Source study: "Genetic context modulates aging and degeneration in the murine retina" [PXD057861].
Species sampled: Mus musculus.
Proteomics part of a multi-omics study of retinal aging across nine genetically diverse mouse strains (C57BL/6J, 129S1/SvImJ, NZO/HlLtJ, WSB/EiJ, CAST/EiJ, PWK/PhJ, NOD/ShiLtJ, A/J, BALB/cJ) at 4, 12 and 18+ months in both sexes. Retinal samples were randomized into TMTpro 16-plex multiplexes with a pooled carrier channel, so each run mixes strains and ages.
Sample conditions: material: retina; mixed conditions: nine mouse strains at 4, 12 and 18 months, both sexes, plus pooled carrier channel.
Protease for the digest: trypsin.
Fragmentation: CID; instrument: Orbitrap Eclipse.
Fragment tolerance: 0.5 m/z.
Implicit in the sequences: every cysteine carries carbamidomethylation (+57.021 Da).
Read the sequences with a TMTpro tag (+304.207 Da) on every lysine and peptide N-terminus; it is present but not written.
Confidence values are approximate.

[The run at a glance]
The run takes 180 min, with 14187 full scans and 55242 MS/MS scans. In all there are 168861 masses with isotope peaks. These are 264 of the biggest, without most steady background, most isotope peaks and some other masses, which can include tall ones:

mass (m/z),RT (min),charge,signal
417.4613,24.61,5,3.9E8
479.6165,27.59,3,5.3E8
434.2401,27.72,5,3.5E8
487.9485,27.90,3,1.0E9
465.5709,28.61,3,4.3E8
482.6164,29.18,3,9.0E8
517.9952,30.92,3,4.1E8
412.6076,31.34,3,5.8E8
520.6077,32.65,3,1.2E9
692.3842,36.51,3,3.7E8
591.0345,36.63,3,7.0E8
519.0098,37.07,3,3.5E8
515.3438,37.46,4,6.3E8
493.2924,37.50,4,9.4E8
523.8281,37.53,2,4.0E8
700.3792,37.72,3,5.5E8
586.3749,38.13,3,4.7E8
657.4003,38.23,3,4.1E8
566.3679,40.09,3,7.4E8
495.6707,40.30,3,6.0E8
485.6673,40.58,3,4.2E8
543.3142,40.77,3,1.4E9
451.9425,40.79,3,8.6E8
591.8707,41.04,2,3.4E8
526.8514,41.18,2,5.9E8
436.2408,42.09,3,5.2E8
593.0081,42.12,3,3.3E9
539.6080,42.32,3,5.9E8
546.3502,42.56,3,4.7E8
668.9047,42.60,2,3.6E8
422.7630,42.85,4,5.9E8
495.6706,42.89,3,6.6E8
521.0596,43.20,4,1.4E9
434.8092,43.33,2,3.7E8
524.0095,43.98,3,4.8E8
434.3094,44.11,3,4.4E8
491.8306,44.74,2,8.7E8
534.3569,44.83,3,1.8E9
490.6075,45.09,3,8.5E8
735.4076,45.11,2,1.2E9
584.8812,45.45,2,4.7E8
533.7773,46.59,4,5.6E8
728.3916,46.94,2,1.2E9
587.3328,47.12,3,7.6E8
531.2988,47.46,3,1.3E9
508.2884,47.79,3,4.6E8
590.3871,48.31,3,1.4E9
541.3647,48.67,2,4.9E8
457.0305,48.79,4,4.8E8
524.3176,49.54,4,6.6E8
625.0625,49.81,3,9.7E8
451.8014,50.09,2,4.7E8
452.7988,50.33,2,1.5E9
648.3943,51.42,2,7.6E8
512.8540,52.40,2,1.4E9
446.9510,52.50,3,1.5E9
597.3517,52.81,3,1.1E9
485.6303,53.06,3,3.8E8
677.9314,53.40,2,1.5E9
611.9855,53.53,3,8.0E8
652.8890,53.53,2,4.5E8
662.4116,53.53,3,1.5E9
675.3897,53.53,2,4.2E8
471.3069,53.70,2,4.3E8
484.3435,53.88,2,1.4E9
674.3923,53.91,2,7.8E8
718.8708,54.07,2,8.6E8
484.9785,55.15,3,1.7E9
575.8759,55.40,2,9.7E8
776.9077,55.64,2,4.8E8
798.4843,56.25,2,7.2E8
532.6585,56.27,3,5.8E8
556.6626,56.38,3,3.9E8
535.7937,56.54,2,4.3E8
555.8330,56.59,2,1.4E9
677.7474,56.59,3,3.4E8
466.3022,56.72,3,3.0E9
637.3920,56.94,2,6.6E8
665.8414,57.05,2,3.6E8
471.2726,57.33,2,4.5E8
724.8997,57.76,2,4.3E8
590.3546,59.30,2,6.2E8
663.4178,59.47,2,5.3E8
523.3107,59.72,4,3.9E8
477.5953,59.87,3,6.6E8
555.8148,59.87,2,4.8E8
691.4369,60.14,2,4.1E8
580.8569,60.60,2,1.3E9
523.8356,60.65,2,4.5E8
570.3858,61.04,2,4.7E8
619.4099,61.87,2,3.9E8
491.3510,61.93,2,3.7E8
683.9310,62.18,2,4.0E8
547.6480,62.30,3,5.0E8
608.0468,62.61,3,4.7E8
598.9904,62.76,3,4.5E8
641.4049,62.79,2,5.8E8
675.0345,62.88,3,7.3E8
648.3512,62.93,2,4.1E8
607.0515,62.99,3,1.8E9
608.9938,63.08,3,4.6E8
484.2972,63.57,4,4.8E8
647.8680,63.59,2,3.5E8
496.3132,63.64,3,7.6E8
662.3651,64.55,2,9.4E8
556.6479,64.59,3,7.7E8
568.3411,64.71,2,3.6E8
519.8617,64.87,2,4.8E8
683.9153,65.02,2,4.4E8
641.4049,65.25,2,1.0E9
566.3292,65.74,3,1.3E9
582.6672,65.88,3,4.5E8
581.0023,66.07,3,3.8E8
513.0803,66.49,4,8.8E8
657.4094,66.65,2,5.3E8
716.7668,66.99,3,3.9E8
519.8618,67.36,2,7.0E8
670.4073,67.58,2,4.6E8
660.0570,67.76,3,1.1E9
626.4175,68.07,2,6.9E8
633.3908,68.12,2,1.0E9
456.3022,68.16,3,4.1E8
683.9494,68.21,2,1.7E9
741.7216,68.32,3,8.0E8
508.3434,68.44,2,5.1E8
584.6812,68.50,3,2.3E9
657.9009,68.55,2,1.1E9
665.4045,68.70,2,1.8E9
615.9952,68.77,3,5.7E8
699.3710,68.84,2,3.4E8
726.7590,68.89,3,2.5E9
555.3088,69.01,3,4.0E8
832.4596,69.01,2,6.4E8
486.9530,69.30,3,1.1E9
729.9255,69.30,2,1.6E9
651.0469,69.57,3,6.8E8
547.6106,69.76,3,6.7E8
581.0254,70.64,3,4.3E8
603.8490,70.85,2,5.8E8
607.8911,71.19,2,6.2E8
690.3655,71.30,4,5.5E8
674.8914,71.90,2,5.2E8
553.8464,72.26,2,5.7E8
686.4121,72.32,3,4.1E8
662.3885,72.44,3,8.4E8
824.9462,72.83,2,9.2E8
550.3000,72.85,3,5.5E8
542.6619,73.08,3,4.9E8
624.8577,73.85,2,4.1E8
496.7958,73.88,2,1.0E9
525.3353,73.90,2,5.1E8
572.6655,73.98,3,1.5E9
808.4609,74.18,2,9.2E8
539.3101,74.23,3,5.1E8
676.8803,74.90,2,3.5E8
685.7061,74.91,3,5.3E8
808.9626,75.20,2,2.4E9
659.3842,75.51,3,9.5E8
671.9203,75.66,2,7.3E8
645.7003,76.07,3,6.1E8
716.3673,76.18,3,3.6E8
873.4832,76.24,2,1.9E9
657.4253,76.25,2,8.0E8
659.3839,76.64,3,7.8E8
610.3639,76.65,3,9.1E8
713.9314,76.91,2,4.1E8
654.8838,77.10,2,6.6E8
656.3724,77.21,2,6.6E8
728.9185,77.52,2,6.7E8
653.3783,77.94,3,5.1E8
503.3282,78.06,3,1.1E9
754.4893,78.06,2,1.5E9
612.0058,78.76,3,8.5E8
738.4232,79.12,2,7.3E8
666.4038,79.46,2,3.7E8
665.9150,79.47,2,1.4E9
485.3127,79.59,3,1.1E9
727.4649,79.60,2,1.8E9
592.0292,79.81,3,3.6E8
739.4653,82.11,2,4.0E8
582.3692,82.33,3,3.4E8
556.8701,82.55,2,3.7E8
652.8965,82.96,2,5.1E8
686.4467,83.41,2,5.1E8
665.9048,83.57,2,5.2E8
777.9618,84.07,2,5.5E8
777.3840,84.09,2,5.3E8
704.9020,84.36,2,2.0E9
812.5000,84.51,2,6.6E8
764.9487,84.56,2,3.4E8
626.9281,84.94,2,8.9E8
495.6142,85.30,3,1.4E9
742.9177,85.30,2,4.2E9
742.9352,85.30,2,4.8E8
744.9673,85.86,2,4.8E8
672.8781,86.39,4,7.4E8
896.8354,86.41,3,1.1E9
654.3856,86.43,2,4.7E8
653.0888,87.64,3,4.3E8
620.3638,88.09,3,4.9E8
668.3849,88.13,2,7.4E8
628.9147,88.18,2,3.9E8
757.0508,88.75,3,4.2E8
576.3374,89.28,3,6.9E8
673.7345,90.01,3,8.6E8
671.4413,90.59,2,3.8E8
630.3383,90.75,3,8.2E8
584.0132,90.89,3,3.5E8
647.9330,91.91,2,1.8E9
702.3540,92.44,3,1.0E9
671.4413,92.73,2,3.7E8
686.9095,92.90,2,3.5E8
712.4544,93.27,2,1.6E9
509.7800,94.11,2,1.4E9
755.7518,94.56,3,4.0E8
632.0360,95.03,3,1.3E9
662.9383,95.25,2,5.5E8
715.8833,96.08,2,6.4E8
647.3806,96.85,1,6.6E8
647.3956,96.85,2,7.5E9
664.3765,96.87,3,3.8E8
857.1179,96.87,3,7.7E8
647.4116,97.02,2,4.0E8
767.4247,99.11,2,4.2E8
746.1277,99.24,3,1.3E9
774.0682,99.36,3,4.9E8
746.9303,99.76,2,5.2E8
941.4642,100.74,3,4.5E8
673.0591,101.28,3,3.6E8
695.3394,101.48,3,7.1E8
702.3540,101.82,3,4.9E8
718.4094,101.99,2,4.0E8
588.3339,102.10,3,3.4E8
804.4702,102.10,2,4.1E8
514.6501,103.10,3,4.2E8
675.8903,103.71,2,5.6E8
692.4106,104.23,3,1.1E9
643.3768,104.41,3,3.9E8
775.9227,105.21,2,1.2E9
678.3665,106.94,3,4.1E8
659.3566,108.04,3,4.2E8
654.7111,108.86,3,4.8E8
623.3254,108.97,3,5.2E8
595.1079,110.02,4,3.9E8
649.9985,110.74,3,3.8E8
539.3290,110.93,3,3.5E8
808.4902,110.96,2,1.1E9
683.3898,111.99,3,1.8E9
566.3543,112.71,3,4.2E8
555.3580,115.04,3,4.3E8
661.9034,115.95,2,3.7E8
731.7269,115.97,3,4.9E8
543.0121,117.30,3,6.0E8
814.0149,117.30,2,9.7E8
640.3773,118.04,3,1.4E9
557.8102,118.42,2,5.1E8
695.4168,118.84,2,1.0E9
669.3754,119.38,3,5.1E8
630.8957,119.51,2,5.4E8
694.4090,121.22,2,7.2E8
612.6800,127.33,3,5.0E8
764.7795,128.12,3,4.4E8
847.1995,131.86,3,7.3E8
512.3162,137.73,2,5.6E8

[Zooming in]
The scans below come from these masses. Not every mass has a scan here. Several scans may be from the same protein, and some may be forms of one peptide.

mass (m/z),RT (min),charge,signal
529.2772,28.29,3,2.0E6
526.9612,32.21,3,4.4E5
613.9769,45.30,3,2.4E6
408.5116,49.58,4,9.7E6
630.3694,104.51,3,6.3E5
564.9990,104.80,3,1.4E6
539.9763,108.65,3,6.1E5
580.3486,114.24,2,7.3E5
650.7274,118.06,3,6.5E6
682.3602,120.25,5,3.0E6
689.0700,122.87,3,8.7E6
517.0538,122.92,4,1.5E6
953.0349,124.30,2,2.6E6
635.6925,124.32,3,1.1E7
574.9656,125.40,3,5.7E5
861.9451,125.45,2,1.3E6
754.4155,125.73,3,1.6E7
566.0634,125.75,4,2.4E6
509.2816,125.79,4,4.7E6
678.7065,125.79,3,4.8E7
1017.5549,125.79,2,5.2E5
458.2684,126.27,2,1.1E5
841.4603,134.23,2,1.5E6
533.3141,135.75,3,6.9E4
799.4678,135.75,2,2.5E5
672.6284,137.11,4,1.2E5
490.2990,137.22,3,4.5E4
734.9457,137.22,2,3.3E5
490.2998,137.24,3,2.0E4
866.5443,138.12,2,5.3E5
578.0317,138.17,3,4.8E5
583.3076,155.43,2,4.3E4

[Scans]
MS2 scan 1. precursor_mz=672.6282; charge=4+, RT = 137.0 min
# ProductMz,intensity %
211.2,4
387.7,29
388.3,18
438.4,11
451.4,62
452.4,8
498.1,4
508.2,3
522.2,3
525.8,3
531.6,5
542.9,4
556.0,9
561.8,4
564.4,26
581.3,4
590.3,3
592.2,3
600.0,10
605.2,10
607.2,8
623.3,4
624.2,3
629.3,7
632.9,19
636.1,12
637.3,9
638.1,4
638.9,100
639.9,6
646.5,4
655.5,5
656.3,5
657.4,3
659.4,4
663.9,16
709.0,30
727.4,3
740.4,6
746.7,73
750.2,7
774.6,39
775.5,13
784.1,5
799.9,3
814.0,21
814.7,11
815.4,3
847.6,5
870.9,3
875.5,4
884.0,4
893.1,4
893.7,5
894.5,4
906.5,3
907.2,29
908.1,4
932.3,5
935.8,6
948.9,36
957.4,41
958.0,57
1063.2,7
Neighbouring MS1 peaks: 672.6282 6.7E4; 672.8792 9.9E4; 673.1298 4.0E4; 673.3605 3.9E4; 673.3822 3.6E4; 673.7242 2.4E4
Identified fragments: y1 +K 451.4; y2 +L 564.4; y4 +PL 774.6; y4 2+ 387.7; y5 +T 875.5; y5 2+ 438.4; y15 2+ 948.9; b9 2+ 636.1; b13 2+ 814.0; b14 2+ +W 907.2; b15 2+ +T 957.4; y1 M+1 452.4; y4 M+1 775.5
Rank 1: EDLEHLAASLDGAWTPLLK
Reliability: almost certain
Source protein: Laminin subunit alpha-5 (Lama5, Q61001)

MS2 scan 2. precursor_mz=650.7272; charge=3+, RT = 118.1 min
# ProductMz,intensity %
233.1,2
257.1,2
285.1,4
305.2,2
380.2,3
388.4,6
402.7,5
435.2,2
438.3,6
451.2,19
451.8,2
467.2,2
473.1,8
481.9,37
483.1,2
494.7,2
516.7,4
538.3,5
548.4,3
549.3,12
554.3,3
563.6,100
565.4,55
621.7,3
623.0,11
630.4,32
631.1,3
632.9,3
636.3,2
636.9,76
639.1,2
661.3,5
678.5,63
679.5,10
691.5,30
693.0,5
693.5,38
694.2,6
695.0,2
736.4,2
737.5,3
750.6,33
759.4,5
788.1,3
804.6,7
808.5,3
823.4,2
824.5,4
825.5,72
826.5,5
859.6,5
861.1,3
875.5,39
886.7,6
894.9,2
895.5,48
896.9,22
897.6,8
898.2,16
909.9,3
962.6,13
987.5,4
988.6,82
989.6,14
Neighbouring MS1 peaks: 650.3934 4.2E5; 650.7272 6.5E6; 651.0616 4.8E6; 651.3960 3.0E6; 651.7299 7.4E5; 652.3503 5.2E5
Identified fragments: y1 +K 451.2; y2 +N 565.4; y3 +L 678.5; y4 +F 825.5; y5 +H 962.6; y5 2+ 481.9; y6 2+ +L 538.3; y8 2+ +LA 630.4; y11 2+ +LSD 788.1; b4 691.5; b5 +L 804.6; b6 +A 875.5; b6 2+ 438.3; b7 +L 988.6; b8 2+ +H 563.6; b9 2+ +F 636.9; b10 2+ +L 693.5; b11 2+ +N 750.6; y4-NH3 808.5; y3 M+1 679.5; y4 M+1 826.5; b7 M+1 989.6
Rank 1: ALSDLALHFLNK
Reliability: almost certain
Source protein: T-complex protein 1 subunit delta (Cct4, P80315)

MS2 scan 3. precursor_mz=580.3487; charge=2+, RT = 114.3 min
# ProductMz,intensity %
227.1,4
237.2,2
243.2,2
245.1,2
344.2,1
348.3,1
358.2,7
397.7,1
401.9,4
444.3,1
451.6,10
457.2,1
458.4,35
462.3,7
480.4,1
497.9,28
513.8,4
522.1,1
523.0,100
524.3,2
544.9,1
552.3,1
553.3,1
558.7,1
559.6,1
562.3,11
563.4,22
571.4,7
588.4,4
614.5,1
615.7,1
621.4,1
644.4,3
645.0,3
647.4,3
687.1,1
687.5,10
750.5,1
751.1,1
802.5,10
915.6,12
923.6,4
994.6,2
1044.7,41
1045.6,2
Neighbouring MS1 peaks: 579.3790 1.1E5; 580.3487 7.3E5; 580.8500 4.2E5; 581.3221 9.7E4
Identified fragments: y2 +EP 245.1; y3 +L 358.2; b3 +AVL 588.4; b4 +V 687.5; b5 +D 802.5; b6 +L 915.6; b7 +E 1044.7; y2-H2O 227.1; b7 M+1 1045.6
Rank 1: AVLVDLEP
Reliability: almost certain
Source protein: Tubulin beta-4B chain (Tubb4b, P68372) (or a close relative)

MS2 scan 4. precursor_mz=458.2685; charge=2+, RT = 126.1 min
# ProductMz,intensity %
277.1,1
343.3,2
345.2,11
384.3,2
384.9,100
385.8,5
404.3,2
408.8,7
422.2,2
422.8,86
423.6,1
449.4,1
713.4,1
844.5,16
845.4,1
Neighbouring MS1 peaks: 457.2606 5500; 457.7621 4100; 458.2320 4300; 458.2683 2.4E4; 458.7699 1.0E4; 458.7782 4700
Identified fragments: none
Rank 1: no confident match

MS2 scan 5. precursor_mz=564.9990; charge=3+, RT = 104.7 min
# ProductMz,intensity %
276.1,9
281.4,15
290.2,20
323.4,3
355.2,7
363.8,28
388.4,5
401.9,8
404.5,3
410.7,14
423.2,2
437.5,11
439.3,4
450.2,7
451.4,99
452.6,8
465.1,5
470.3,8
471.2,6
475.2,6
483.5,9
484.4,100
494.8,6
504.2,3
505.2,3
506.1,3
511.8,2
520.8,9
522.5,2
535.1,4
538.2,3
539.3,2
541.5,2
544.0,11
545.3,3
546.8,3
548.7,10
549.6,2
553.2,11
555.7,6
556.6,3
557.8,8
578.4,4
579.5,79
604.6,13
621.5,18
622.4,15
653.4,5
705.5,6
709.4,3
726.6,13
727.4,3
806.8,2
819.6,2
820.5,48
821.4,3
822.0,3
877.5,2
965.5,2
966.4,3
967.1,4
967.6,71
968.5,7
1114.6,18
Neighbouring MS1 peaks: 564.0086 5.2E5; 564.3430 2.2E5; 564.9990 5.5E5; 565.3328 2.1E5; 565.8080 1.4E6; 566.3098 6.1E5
Identified fragments: y1 +K 451.4; y2 +Q 579.5; y2 2+ 290.2; y3 +F 726.6; y3 2+ 363.8; y4 2+ +F 437.5; y5 2+ +D 494.8; y6 2+ +T 545.3; b3 +VTV 604.6; b4 +T 705.5; b5 +D 820.5; b5 2+ 410.7; b6 +F 967.6; b6 2+ 484.4; b7 +F 1114.6; b7 2+ 557.8; y3 M+1 727.4; b5 M+1 821.4; b6 M+1 968.5
Rank 1: VTVTDFFQK
Reliability: almost certain
Source protein: Rhophilin-2 (Rhpn2, Q8BWR8)

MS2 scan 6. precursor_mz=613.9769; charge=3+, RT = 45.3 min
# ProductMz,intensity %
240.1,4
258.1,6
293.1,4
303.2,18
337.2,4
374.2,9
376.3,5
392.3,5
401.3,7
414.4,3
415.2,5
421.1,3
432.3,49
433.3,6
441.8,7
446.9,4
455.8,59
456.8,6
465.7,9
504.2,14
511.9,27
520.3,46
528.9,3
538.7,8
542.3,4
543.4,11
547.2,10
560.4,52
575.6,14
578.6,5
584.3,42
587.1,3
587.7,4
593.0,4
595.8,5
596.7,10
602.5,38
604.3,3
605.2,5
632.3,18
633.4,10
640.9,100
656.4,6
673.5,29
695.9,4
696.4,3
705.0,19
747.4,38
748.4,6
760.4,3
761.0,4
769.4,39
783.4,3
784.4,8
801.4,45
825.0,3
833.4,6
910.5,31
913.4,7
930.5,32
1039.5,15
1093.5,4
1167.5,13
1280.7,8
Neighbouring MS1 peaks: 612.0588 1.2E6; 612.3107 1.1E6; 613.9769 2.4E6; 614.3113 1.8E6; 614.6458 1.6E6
Identified fragments: y2 +QR 303.2; y3 +E 432.3; y4 +Q 560.4; y5 +L 673.5; y5 2+ 337.2; y6 +Q 801.4; y6 2+ 401.3; y7 +E 930.5; y7 2+ 465.7; y8 +Y 1093.5; y8 2+ 547.2; y9 2+ +N 604.3; b1 +A 376.3; b2 +Q 504.2; b4 +EN 747.4; b4 2+ 374.2; b5 +Y 910.5; b5 2+ 455.8; b6 +E 1039.5; b6 2+ 520.3; b7 +Q 1167.5; b7 2+ 584.3; b8 +L 1280.7; b8 2+ 640.9; b9 2+ +Q 705.0; b10 2+ +E 769.4; b11 2+ +Q 833.4; y3-NH3 415.2; y4-H2O 542.3; y5-NH3 656.4; y6-H2O 783.4; y6-NH3 784.4; y6-H2O 2+ 392.3; b7-H2O 2+ 575.6; b9-H2O 2+ 695.9; b10-H2O 2+ 760.4; y3 M+1 433.3; b4 M+1 748.4
Rank 1: AQENYEQLQEQR
Reliability: almost certain
Source protein: Coiled-coil domain-containing protein 177 (Ccdc177, Q3UHB8)

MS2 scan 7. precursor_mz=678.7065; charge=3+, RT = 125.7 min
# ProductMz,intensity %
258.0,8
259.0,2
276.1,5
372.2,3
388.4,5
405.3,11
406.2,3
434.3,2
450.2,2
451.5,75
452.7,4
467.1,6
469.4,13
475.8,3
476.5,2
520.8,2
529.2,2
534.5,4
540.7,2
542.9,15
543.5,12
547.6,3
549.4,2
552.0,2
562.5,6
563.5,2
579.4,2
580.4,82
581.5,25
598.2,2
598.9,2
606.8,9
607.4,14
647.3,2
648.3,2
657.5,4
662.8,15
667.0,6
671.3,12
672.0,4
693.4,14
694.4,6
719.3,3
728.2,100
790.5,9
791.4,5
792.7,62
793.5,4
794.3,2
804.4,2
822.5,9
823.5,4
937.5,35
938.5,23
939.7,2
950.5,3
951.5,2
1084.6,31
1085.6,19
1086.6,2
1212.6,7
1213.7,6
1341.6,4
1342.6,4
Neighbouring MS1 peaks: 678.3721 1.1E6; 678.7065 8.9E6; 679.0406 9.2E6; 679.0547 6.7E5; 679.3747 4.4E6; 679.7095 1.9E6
Identified fragments: y1 +K 451.5; y2 +E 580.4; y3 +L 693.4; y4 +E 822.5; y5 +Q 950.5; y5 2+ 475.8; y6 2+ +F 549.4; b4 790.5; b5 +F 937.5; b5 2+ 469.4; b6 +F 1084.6; b6 2+ 542.9; b7 +Q 1212.6; b7 2+ 606.8; b8 +E 1341.6; b8 2+ 671.3; b9 2+ +L 728.2; b10 2+ +E 792.7; y2-H2O 562.5; y4-H2O 804.4; b8-H2O 2+ or b8-NH3 2+ 662.8; y2-H2O M+1 563.5; y2 M+1 581.5; y3 M+1 694.4; b4 M+1 791.4; y4 M+1 823.5; b5 M+1 938.5; y5 M+1 951.5; b6 M+1 1085.6; b7 M+1 1213.7
Rank 1: ELENFFQELEK
Reliability: almost certain
Source protein: Calretinin (Calb2, Q08331)

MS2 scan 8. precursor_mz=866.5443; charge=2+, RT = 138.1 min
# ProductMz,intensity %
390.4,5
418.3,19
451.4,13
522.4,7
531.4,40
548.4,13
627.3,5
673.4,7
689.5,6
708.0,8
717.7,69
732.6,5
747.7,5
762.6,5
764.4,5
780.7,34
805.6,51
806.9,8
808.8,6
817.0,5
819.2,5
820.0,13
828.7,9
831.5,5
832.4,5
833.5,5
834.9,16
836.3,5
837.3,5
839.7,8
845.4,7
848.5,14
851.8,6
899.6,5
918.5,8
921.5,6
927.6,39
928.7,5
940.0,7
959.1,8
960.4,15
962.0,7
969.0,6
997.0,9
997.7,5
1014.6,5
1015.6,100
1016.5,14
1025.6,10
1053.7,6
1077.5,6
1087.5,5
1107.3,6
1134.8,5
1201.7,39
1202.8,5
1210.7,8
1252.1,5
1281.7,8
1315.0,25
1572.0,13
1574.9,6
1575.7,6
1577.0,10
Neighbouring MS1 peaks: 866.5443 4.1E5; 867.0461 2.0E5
Identified fragments: y1 +K 451.4; y2 +A 522.4; y4 +PW 805.6; y5 +L 918.5; y6 +P 1015.6; y7 +W 1201.7; b1 +L 418.3; b2 +L 531.4; b3 +W 717.7; b5 +PL 927.6; b7 +PW 1210.7; b8 +A 1281.7; y6-H2O 997.7; a1 390.4; a3 689.5; a5 899.6; b5 M+1 928.7; y6 M+1 1016.5; y7 M+1 1202.8
Rank 1: LLWPLPWAK
Reliability: almost certain
Source protein: Small integral membrane protein 40 (Smim40, A0A2I3BQC3)

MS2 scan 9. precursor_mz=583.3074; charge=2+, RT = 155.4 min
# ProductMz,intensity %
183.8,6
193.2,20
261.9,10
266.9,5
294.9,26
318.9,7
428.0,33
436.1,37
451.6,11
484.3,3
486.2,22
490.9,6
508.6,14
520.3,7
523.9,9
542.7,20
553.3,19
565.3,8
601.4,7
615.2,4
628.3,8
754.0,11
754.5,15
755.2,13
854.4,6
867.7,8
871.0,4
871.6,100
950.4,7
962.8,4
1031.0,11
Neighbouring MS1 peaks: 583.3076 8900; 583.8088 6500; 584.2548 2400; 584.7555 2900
Identified fragments: none
Rank 1: no reliable match

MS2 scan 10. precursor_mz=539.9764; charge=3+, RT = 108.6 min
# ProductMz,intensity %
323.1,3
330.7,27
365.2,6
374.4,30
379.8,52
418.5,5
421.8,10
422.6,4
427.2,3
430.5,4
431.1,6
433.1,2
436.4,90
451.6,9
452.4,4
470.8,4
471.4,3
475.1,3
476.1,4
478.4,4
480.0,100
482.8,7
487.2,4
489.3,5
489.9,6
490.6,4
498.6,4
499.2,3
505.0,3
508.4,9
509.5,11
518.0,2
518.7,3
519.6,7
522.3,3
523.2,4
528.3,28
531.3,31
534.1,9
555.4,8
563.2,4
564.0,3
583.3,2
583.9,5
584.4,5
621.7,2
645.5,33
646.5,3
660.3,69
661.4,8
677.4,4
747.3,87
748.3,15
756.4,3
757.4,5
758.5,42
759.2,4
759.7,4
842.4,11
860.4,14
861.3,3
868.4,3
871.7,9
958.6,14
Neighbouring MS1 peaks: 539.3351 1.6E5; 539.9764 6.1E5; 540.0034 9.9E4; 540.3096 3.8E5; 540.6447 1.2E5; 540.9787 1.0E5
Identified fragments: y5 563.2; y6 +P 660.3; y6 2+ 330.7; y7 +S 747.3; y7 2+ 374.4; y8 +L 860.4; b2 +IL 531.3; b3 +N 645.5; b4 +L 758.5; b4 2+ 379.8; b5 +L 871.7; b5 2+ 436.4; b6 +S 958.6; b6 2+ 480.0; b7 2+ +P 528.3; y8-H2O 842.4; y8-H2O 2+ 421.8; precursor-H2O 3+ 534.1; b3 M+1 646.5; y6 M+1 661.4; y7 M+1 748.3; y8 M+1 861.3
Rank 1: ILNLLSPSDGER
Reliability: almost certain
Source protein: General transcription factor IIIC, polypeptide 3 (Gtf3c3, Q3TMP1)

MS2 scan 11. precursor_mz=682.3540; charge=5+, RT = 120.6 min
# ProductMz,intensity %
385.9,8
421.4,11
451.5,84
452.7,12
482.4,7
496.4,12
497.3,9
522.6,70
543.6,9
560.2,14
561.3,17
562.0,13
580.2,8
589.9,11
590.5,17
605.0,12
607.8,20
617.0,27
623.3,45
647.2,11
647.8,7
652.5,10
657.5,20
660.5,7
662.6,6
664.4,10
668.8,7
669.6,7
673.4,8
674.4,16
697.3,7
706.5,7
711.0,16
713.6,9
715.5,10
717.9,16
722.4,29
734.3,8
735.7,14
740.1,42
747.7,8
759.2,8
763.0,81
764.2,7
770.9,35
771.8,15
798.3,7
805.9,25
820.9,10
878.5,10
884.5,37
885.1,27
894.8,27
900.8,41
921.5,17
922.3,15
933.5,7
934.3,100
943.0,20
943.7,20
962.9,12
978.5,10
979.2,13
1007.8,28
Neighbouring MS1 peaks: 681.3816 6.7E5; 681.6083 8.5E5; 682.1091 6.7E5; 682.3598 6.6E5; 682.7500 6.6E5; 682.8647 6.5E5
Identified fragments: y1 +K 451.5; y2 +A 522.6; y9 2+ 605.0; y10 2+ +Q 668.8; y11 2+ +G 697.3; y12 2+ +F 770.9; b6 878.5; b9 2+ +IFR 647.8; b14 2+ 934.3; b13 2+ or y14-H2O 2+ 885.1
Rank 1: SGPFGQIFRPDN(+0.98)FVFGQSGAGNNWAK
Reliability: more likely than not
Source protein: Tubulin beta-4B chain (Tubb4b, P68372) (or a close relative), if the peptide is right

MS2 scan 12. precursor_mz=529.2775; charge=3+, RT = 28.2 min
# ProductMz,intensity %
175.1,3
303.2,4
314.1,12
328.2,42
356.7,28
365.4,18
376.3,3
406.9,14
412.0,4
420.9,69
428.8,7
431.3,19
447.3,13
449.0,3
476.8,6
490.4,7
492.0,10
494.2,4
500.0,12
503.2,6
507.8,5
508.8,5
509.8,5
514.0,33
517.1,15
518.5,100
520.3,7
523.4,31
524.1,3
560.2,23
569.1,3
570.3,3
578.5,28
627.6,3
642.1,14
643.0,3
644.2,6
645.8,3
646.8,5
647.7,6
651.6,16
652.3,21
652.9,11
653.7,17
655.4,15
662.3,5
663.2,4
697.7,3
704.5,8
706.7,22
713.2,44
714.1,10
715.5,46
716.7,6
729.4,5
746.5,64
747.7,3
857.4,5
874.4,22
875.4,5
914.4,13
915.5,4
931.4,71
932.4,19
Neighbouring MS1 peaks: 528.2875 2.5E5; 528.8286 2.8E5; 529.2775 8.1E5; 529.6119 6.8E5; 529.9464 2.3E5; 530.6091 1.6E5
Identified fragments: y1 +R 175.1; y2 +Q 303.2; y3 +Q 431.3; y4 +E 560.2; y5 +W 746.5; y6 +Q 874.4; y7 +G 931.4; y9 2+ +AH 570.3; b1 +A 376.3; b2 +A 447.3; b3 +A 518.5; b4 +H 655.4; b4 2+ 328.2; b5 2+ +G 356.7; b6 2+ +Q 420.9; b7 2+ +W 514.0; b8 2+ +E 578.5; b10 2+ +QQ 706.7; y7-NH3 914.4; a3 490.4; precursor-H2O 3+ 523.4; y6 M+1 875.4; y7-NH3 M+1 915.5; y7 M+1 932.4
Rank 1: AAAHGQWEQQR
Reliability: almost certain
Source protein: Coiled-coil domain-containing protein 177 (Ccdc177, Q3UHB8)

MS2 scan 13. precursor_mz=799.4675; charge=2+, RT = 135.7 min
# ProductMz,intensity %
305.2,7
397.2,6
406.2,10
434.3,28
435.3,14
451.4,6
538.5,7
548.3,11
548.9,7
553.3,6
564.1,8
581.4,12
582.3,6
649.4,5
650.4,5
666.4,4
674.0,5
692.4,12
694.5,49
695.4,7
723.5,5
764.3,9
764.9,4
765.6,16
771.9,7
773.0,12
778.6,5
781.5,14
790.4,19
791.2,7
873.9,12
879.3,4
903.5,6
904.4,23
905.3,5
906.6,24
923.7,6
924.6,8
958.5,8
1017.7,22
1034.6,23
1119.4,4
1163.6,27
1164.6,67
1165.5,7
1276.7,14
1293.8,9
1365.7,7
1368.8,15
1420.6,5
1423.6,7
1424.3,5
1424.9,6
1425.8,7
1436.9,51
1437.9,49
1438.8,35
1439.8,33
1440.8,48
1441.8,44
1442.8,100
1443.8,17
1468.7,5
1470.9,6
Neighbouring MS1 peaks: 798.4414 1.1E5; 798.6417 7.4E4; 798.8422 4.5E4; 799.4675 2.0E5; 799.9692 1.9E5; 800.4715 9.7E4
Identified fragments: y3 +IFR 435.3; y5 +QE 692.4; y7 +VL 904.4; y8 +L 1017.7; y9 +F 1164.6; b1 +E 434.3; b2 +F 581.4; b3 +L 694.5; b5 +VL 906.6; b6 +Q 1034.6; b7 +E 1163.6; b8 +I 1276.7; y2-NH3 305.2; a1 406.2; a2 553.3; a3 666.4; a4 765.6; precursor-H2O 2+ 790.4; b2 M+1 582.3; b3 M+1 695.4; y7 M+1 905.3; y9 M+1 1165.5
Rank 1: EFLVLQEIFR
Reliability: almost certain
Source protein: Calcium uptake protein 3, mitochondrial (Micu3, Q9CTY5)

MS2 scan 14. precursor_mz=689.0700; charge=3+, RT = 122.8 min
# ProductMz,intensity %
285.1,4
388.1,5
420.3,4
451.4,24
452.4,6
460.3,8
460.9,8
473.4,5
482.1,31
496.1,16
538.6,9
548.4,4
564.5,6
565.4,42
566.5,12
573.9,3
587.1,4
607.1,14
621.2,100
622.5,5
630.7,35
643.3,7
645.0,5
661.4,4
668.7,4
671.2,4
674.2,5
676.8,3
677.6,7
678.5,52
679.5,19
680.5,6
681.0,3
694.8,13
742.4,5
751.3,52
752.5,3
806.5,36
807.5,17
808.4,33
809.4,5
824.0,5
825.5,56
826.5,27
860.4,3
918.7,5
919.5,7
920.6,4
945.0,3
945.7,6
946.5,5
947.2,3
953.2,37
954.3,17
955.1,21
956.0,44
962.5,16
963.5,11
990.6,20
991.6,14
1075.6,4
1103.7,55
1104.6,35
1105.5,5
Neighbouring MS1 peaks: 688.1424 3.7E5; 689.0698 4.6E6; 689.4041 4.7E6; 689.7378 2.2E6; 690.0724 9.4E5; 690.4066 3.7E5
Against scan 2, this peptide measures about 115.03 Da heavier. The peaks in common include scan 2's y1, y2, y3, y4, y5, y6 2+ and y8 2+. Shifted by that mass, divided by the ion's charge: scan 2's b4 to 806.5 (b5 here), b5 to 919.5 (b6 here), b6 to 990.6 (b7 here), b6 2+ to 496.1 (b7 2+ here), b7 to 1103.7 (b8 here).
Identified fragments: y1 +K 451.4; y2 +N 565.4; y3 +L 678.5; y4 +F 825.5; y5 +H 962.5; y6 +L 1075.6; y6 2+ 538.6; y7 2+ +A 573.9; y8 2+ +L 630.7; b1 +D 420.3; b5 806.5; b6 +L 919.5; b6 2+ 460.3; b7 +A 990.6; b7 2+ 496.1; b8 +L 1103.7; b9 2+ +H 621.2; b10 2+ +F 694.8; b11 2+ +L 751.3; b12 2+ +N 808.4; y2-NH3 548.4; y1 M+1 452.4; y2 M+1 566.5; y3 M+1 679.5; b5 M+1 807.5; y4 M+1 826.5; b6 M+1 920.6; y5 M+1 963.5; b7 M+1 991.6; b8 M+1 1104.6
Rank 1: DALSDLALHFLNK
Reliability: almost certain
Source protein: T-complex protein 1 subunit delta (Cct4, P80315)

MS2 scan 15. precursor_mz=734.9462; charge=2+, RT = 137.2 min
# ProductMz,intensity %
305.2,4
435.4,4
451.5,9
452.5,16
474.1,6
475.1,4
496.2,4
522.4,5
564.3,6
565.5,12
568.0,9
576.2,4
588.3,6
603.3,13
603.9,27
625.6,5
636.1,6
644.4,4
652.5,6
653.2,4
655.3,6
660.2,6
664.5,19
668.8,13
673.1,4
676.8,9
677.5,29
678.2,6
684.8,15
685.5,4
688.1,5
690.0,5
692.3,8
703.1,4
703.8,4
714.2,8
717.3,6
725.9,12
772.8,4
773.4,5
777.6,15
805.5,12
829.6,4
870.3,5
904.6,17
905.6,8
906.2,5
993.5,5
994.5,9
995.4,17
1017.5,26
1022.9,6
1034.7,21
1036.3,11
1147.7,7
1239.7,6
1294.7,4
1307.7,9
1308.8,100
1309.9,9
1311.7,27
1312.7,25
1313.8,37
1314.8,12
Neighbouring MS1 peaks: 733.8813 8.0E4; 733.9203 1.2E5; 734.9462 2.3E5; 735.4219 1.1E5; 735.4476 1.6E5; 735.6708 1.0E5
Against scan 13, the neutral mass is about 129.04 Da lighter. Shared peaks include scan 13's y3 and y7. Moved by the same mass: scan 13's b2 to 452.5 (b1 here), b3 to 565.5 (b2 here), b5 to 777.6 (b4 here), b7 to 1034.7 (b6 here), b8 to 1147.7 (b7 here).
Identified fragments: y3 +IFR 435.4; y4 +E 564.3; y6 +LQ 805.5; y7 +V 904.6; b1 +F 452.5; b2 +L 565.5; b3 +V 664.5; b4 +L 777.6; b6 +QE 1034.7; b7 +I 1147.7; y2-NH3 305.2; precursor-H2O 2+ 725.9
Rank 1: FLVLQEIFR
Reliability: almost certain
Source protein: Calcium uptake protein 3, mitochondrial (Micu3, Q9CTY5)

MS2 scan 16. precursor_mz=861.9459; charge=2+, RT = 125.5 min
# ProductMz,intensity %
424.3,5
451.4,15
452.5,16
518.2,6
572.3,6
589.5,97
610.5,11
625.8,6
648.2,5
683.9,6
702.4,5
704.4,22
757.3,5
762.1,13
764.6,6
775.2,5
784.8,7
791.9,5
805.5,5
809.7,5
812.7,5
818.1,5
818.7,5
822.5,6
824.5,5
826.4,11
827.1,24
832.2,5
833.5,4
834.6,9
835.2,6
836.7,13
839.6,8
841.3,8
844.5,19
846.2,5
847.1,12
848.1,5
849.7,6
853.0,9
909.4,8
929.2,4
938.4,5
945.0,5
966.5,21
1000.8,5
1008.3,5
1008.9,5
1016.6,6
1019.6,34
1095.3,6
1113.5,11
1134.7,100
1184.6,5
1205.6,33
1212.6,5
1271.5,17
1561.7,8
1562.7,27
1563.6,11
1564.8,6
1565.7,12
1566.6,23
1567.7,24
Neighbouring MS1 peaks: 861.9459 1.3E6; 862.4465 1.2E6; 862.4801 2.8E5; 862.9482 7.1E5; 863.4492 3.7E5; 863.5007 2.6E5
Identified fragments: y4 518.2; y5 +A 589.5; y6 +D 704.4; y8 +FD 966.5; y9 +F 1113.5; y10 +A 1184.6; y11 +S 1271.5; b1 +F 452.5; b3 +SA 610.5; b4 +F 757.3; b6 +FD 1019.6; b7 +D 1134.7; b8 +A 1205.6; y5-NH3 572.3; a1 424.3; precursor-H2O 2+ 853.0
Rank 1: FSAFFDDAPVFR
Reliability: almost certain
Source protein: Pre-mRNA-splicing factor ATP-dependent RNA helicase DHX16 (Dhx16, Q921Y1)

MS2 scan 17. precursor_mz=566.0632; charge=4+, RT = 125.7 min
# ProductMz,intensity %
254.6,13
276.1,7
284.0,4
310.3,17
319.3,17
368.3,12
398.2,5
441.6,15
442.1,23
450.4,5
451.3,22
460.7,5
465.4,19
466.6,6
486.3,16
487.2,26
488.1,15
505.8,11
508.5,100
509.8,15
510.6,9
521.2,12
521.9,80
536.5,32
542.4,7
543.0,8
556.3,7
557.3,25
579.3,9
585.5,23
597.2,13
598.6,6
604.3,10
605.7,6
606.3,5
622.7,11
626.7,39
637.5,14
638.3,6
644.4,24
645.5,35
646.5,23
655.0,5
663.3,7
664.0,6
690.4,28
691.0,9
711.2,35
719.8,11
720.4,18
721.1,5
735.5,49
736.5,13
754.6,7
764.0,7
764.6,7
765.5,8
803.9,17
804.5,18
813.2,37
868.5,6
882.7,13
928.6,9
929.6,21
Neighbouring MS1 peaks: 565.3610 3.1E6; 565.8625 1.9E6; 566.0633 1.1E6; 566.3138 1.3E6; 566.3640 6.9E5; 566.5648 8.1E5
Identified fragments: y1 +K 451.3; y2 +G 508.5; y3 +E 637.5; y3 2+ 319.3; y8 2+ 626.7; y9 2+ +Q 690.4; y10 2+ +F 764.0; y13 2+ +TDI 928.6; b4 735.5; b5 +F 882.7; b11 2+ 813.2; b3-H2O 604.3; b10-H2O 2+ 711.2; b12-H2O 2+ 868.5; y3 M+1 638.3; b4 M+1 736.5
Rank 1: TTDIFQTVDLWEGK
Reliability: almost certain
Source protein: Transgelin-3 (Tagln3, Q9R1Q8) (or a close relative)

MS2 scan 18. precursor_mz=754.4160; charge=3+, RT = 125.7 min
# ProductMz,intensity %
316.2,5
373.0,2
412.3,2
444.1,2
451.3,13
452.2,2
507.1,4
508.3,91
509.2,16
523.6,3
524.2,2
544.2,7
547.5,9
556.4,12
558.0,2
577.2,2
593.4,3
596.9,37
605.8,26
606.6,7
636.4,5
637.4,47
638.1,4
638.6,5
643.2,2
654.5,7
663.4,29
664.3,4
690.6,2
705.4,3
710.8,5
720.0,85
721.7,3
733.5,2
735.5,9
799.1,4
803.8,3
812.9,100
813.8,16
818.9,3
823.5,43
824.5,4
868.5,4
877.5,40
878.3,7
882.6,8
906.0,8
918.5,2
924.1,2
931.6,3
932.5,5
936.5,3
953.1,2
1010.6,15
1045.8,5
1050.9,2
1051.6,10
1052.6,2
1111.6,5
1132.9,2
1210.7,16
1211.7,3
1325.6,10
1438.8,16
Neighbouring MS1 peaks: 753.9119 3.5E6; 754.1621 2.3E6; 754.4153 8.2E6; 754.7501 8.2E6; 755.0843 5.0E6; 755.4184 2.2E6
Same neutral mass as scan 17, in a different charge state and at about the same time. Recurring here: scan 17's b4, b5, b11 2+, y1, y2, y3 and y9 2+.
Identified fragments: y1 +K 451.3; y2 +G 508.3; y3 +E 637.4; y4 +W 823.5; y4 2+ 412.3; y5 +L 936.5; y6 +D 1051.6; y9 2+ +QTV 690.6; b4 735.5; b5 +F 882.6; b6 +Q 1010.6; b7 +T 1111.6; b7 2+ 556.4; b8 +V 1210.7; b8 2+ 605.8; b9 +D 1325.6; b9 2+ 663.4; b10 +L 1438.8; b10 2+ 720.0; b11 2+ +W 812.9; b12 2+ +E 877.5; b13 2+ +G 906.0; y5-H2O 918.5; b7-H2O 2+ 547.5; b8-H2O 2+ 596.9; b9-H2O 2+ 654.5; b12-H2O 2+ 868.5; y1 M+1 452.2; y2 M+1 509.2; y4 M+1 824.5; y6 M+1 1052.6; b8 M+1 1211.7
Rank 1: TTDIFQTVDLWEGK
Reliability: almost certain
Source protein: Transgelin-3 (Tagln3, Q9R1Q8) (or a close relative)

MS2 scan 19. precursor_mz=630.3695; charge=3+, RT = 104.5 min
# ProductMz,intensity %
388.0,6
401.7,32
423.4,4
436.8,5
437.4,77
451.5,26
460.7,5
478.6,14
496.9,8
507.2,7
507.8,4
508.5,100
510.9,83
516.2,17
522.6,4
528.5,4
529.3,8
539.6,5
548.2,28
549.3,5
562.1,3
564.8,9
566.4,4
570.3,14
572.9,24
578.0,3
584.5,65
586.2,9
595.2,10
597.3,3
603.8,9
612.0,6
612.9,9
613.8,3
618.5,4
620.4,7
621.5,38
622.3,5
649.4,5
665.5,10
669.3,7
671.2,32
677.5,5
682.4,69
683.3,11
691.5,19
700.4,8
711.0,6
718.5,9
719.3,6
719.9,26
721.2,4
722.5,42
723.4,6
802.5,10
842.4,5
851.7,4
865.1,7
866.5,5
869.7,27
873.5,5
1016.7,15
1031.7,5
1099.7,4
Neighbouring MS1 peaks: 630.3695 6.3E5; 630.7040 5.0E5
Identified fragments: y1 +K 451.5; y2 +G 508.5; y3 +I 621.5; y4 +T 722.5; y5 +F 869.7; y6 +F 1016.7; y8 2+ +HA 612.9; b3 +NVF 665.5; b4 +H 802.5; b4 2+ 401.7; b5 +A 873.5; b5 2+ 437.4; b6 2+ +F 510.9; b7 2+ +F 584.5; b9 2+ +TI 691.5; b10 2+ +G 719.9; b9-H2O 2+ 682.4; y3 M+1 622.3; y4 M+1 723.4
Rank 1: NVFHAFFTIGK
Reliability: almost certain
Source protein: Solute carrier family 25 member 35 (Slc25a35, Q5SWT3)

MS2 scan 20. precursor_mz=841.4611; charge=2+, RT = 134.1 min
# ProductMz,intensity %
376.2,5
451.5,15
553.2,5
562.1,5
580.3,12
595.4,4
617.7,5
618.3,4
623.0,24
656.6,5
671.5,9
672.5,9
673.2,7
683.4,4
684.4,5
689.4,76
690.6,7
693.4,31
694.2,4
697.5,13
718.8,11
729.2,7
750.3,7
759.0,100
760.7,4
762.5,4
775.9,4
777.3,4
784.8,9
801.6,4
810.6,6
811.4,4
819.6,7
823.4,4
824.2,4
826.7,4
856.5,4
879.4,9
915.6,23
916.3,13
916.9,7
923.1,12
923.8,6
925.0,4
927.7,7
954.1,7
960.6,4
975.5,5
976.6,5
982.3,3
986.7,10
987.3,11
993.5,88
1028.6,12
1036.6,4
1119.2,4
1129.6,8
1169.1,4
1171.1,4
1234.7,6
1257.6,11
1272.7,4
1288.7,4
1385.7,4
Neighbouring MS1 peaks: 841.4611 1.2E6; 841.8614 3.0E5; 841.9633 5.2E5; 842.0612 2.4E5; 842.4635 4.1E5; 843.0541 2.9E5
Identified fragments: y4 553.2; y8 993.5; b1 +A 376.2; b4 +LTV 689.4; b6 +PE 915.6; b7 +L 1028.6; b8 +T 1129.6; b9 +Q 1257.6; b10 +Q 1385.7; y6-NH3 750.3; y7-NH3 879.4; y8-H2O 975.5; y11-H2O 1288.7; b4-H2O 671.5; b4 M+1 690.6
Rank 1: ALTVPELTQQMF
Reliability: almost certain
Source protein: Tubulin beta-4B chain (Tubb4b, P68372) (or a close relative)

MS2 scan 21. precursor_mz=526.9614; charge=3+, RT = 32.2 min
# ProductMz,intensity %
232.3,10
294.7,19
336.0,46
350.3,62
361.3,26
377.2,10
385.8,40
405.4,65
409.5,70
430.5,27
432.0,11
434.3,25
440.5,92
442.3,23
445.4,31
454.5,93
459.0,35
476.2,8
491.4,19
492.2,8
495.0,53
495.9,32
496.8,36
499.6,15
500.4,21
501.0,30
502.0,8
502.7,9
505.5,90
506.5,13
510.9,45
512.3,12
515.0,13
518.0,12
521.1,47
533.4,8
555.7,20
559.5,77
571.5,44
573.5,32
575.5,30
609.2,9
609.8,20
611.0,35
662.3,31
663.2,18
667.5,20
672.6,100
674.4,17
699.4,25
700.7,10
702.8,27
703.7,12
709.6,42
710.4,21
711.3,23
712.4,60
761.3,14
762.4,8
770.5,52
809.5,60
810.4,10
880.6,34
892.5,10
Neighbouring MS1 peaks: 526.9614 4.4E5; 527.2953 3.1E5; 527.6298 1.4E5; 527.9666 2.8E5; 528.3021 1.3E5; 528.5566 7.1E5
Identified fragments: y4 430.5; y5 +E 559.5; y6 +L 672.6; y7 +H 809.5; y7 2+ 405.4; y8 +A 880.6; y10 2+ +HQ 573.5; b1 +E 434.3; b2 +H 571.5; b3 +Q 699.4; b3 2+ 350.3; b4 +A 770.5; b4 2+ 385.8; b5 2+ +H 454.5; b6 2+ +L 510.9; b7 2+ +E 575.5; b8 2+ +A 611.0; b9 2+ +L 667.5; precursor-H2O 3+ 521.1; y7 M+1 810.4
Rank 1: EHQAHLEALAR
Reliability: almost certain
Source protein: Coiled-coil domain-containing protein 177 (Ccdc177, Q3UHB8)

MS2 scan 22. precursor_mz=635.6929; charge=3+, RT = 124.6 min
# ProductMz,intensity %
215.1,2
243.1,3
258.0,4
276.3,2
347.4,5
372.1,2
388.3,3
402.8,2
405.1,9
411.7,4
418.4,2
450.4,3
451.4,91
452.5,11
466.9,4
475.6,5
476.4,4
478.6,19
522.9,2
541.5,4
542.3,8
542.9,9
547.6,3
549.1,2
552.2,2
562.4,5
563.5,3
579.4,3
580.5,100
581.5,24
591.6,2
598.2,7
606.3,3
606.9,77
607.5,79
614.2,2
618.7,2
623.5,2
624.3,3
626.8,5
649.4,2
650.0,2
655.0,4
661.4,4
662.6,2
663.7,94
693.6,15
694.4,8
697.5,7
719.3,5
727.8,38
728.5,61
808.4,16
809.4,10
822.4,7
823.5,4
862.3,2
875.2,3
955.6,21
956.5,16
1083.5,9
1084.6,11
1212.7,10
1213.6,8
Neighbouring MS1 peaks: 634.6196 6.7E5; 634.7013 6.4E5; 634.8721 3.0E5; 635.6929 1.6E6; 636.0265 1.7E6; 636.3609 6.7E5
Against scan 7, this peptide measures about 129.04 Da lighter. The peaks in common include that scan's y1, y2 and y3. Shifted by that mass, divided by the ion's charge: that scan's b4 to 661.4 (b3 here), b5 to 808.4 (b4 here), b6 to 955.6 (b5 here), b6 2+ to 478.6 (b5 2+ here), b7 to 1083.5 (b6 here).
Identified fragments: y1 +K 451.4; y2 +E 580.5; y3 +L 693.6; y3 2+ 347.4; b1 +L 418.4; b3 +EN 661.4; b4 +F 808.4; b5 +F 955.6; b5 2+ 478.6; b6 +Q 1083.5; b6 2+ 542.3; b7 +E 1212.7; b7 2+ 606.9; b8 2+ +L 663.7; b9 2+ +E 727.8; y2-H2O 562.4; y1 M+1 452.5; y2 M+1 581.5; b3 M+1 662.6; y3 M+1 694.4; b4 M+1 809.4; b5 M+1 956.5; b7 M+1 1213.6
Rank 1: LENFFQELEK
Reliability: almost certain
Source protein: Calretinin (Calb2, Q08331)

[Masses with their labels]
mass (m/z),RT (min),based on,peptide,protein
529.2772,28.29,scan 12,AAAHGQWEQQR,Ccdc177
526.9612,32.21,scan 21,EHQAHLEALAR,Ccdc177
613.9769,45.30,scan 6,AQENYEQLQEQR,Ccdc177
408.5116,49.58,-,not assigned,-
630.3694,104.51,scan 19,NVFHAFFTIGK,Slc25a35
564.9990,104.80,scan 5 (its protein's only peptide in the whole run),VTVTDFFQK,Rhpn2 (rests on one peptide)
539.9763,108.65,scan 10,ILNLLSPSDGER,Gtf3c3
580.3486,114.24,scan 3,AVLVDLEP,Tubb4b (or a close relative)
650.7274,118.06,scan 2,ALSDLALHFLNK,Cct4
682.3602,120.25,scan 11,SGPFGQIFRPDN(+0.98)FVFGQSGAGNNWAK (uncertain),"Tubb4b (or a close relative), if the peptide is right"
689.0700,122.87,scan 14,DALSDLALHFLNK,Cct4
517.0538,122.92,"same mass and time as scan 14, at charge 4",DALSDLALHFLNK,Cct4
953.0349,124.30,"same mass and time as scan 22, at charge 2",LENFFQELEK,Calb2
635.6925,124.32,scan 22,LENFFQELEK,Calb2
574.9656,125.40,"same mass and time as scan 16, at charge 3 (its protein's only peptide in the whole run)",FSAFFDDAPVFR,Dhx16 (rests on one peptide)
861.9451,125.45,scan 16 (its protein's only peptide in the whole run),FSAFFDDAPVFR,Dhx16 (rests on one peptide)
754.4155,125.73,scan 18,TTDIFQTVDLWEGK,Tagln3 (or a close relative)
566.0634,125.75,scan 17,TTDIFQTVDLWEGK,Tagln3 (or a close relative)
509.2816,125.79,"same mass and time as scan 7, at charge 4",ELENFFQELEK,Calb2
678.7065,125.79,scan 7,ELENFFQELEK,Calb2
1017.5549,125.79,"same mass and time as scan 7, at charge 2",ELENFFQELEK,Calb2
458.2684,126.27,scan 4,not assigned,-
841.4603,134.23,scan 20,ALTVPELTQQMF,Tubb4b (or a close relative)
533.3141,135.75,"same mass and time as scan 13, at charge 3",EFLVLQEIFR,Micu3
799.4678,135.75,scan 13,EFLVLQEIFR,Micu3
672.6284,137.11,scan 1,EDLEHLAASLDGAWTPLLK,Lama5
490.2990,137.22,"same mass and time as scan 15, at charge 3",FLVLQEIFR,Micu3
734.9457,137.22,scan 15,FLVLQEIFR,Micu3
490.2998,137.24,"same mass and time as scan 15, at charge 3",FLVLQEIFR,Micu3
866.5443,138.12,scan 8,LLWPLPWAK,Smim40
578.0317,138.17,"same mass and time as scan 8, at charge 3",LLWPLPWAK,Smim40
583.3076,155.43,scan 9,not assigned,-

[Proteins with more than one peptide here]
- Scans 2 and 14: 2 peptides of T-complex protein 1 subunit delta (Cct4, P80315). These scans cover residues 307-319 of its 539 residues.
- Scans 3 and 20: 2 peptides of Tubulin beta-4B chain (Tubb4b, P68372). These scans cover residues 63-70 and 283-294 of its 445 residues. Each could also come from a close relative. Scan 11 may belong here too.
- Scans 6, 12 and 21: 3 peptides of Coiled-coil domain-containing protein 177 (Ccdc177, Q3UHB8). These scans cover residues 359-369, 540-551 and 579-589 of its 706 residues.
- Scans 7 and 22: 2 peptides of Calretinin (Calb2, Q08331). These scans cover residues 40-50 of its 271 residues.
- Scans 13 and 15: 2 peptides of Calcium uptake protein 3, mitochondrial (Micu3, Q9CTY5). These scans cover residues 249-258 of its 523 residues.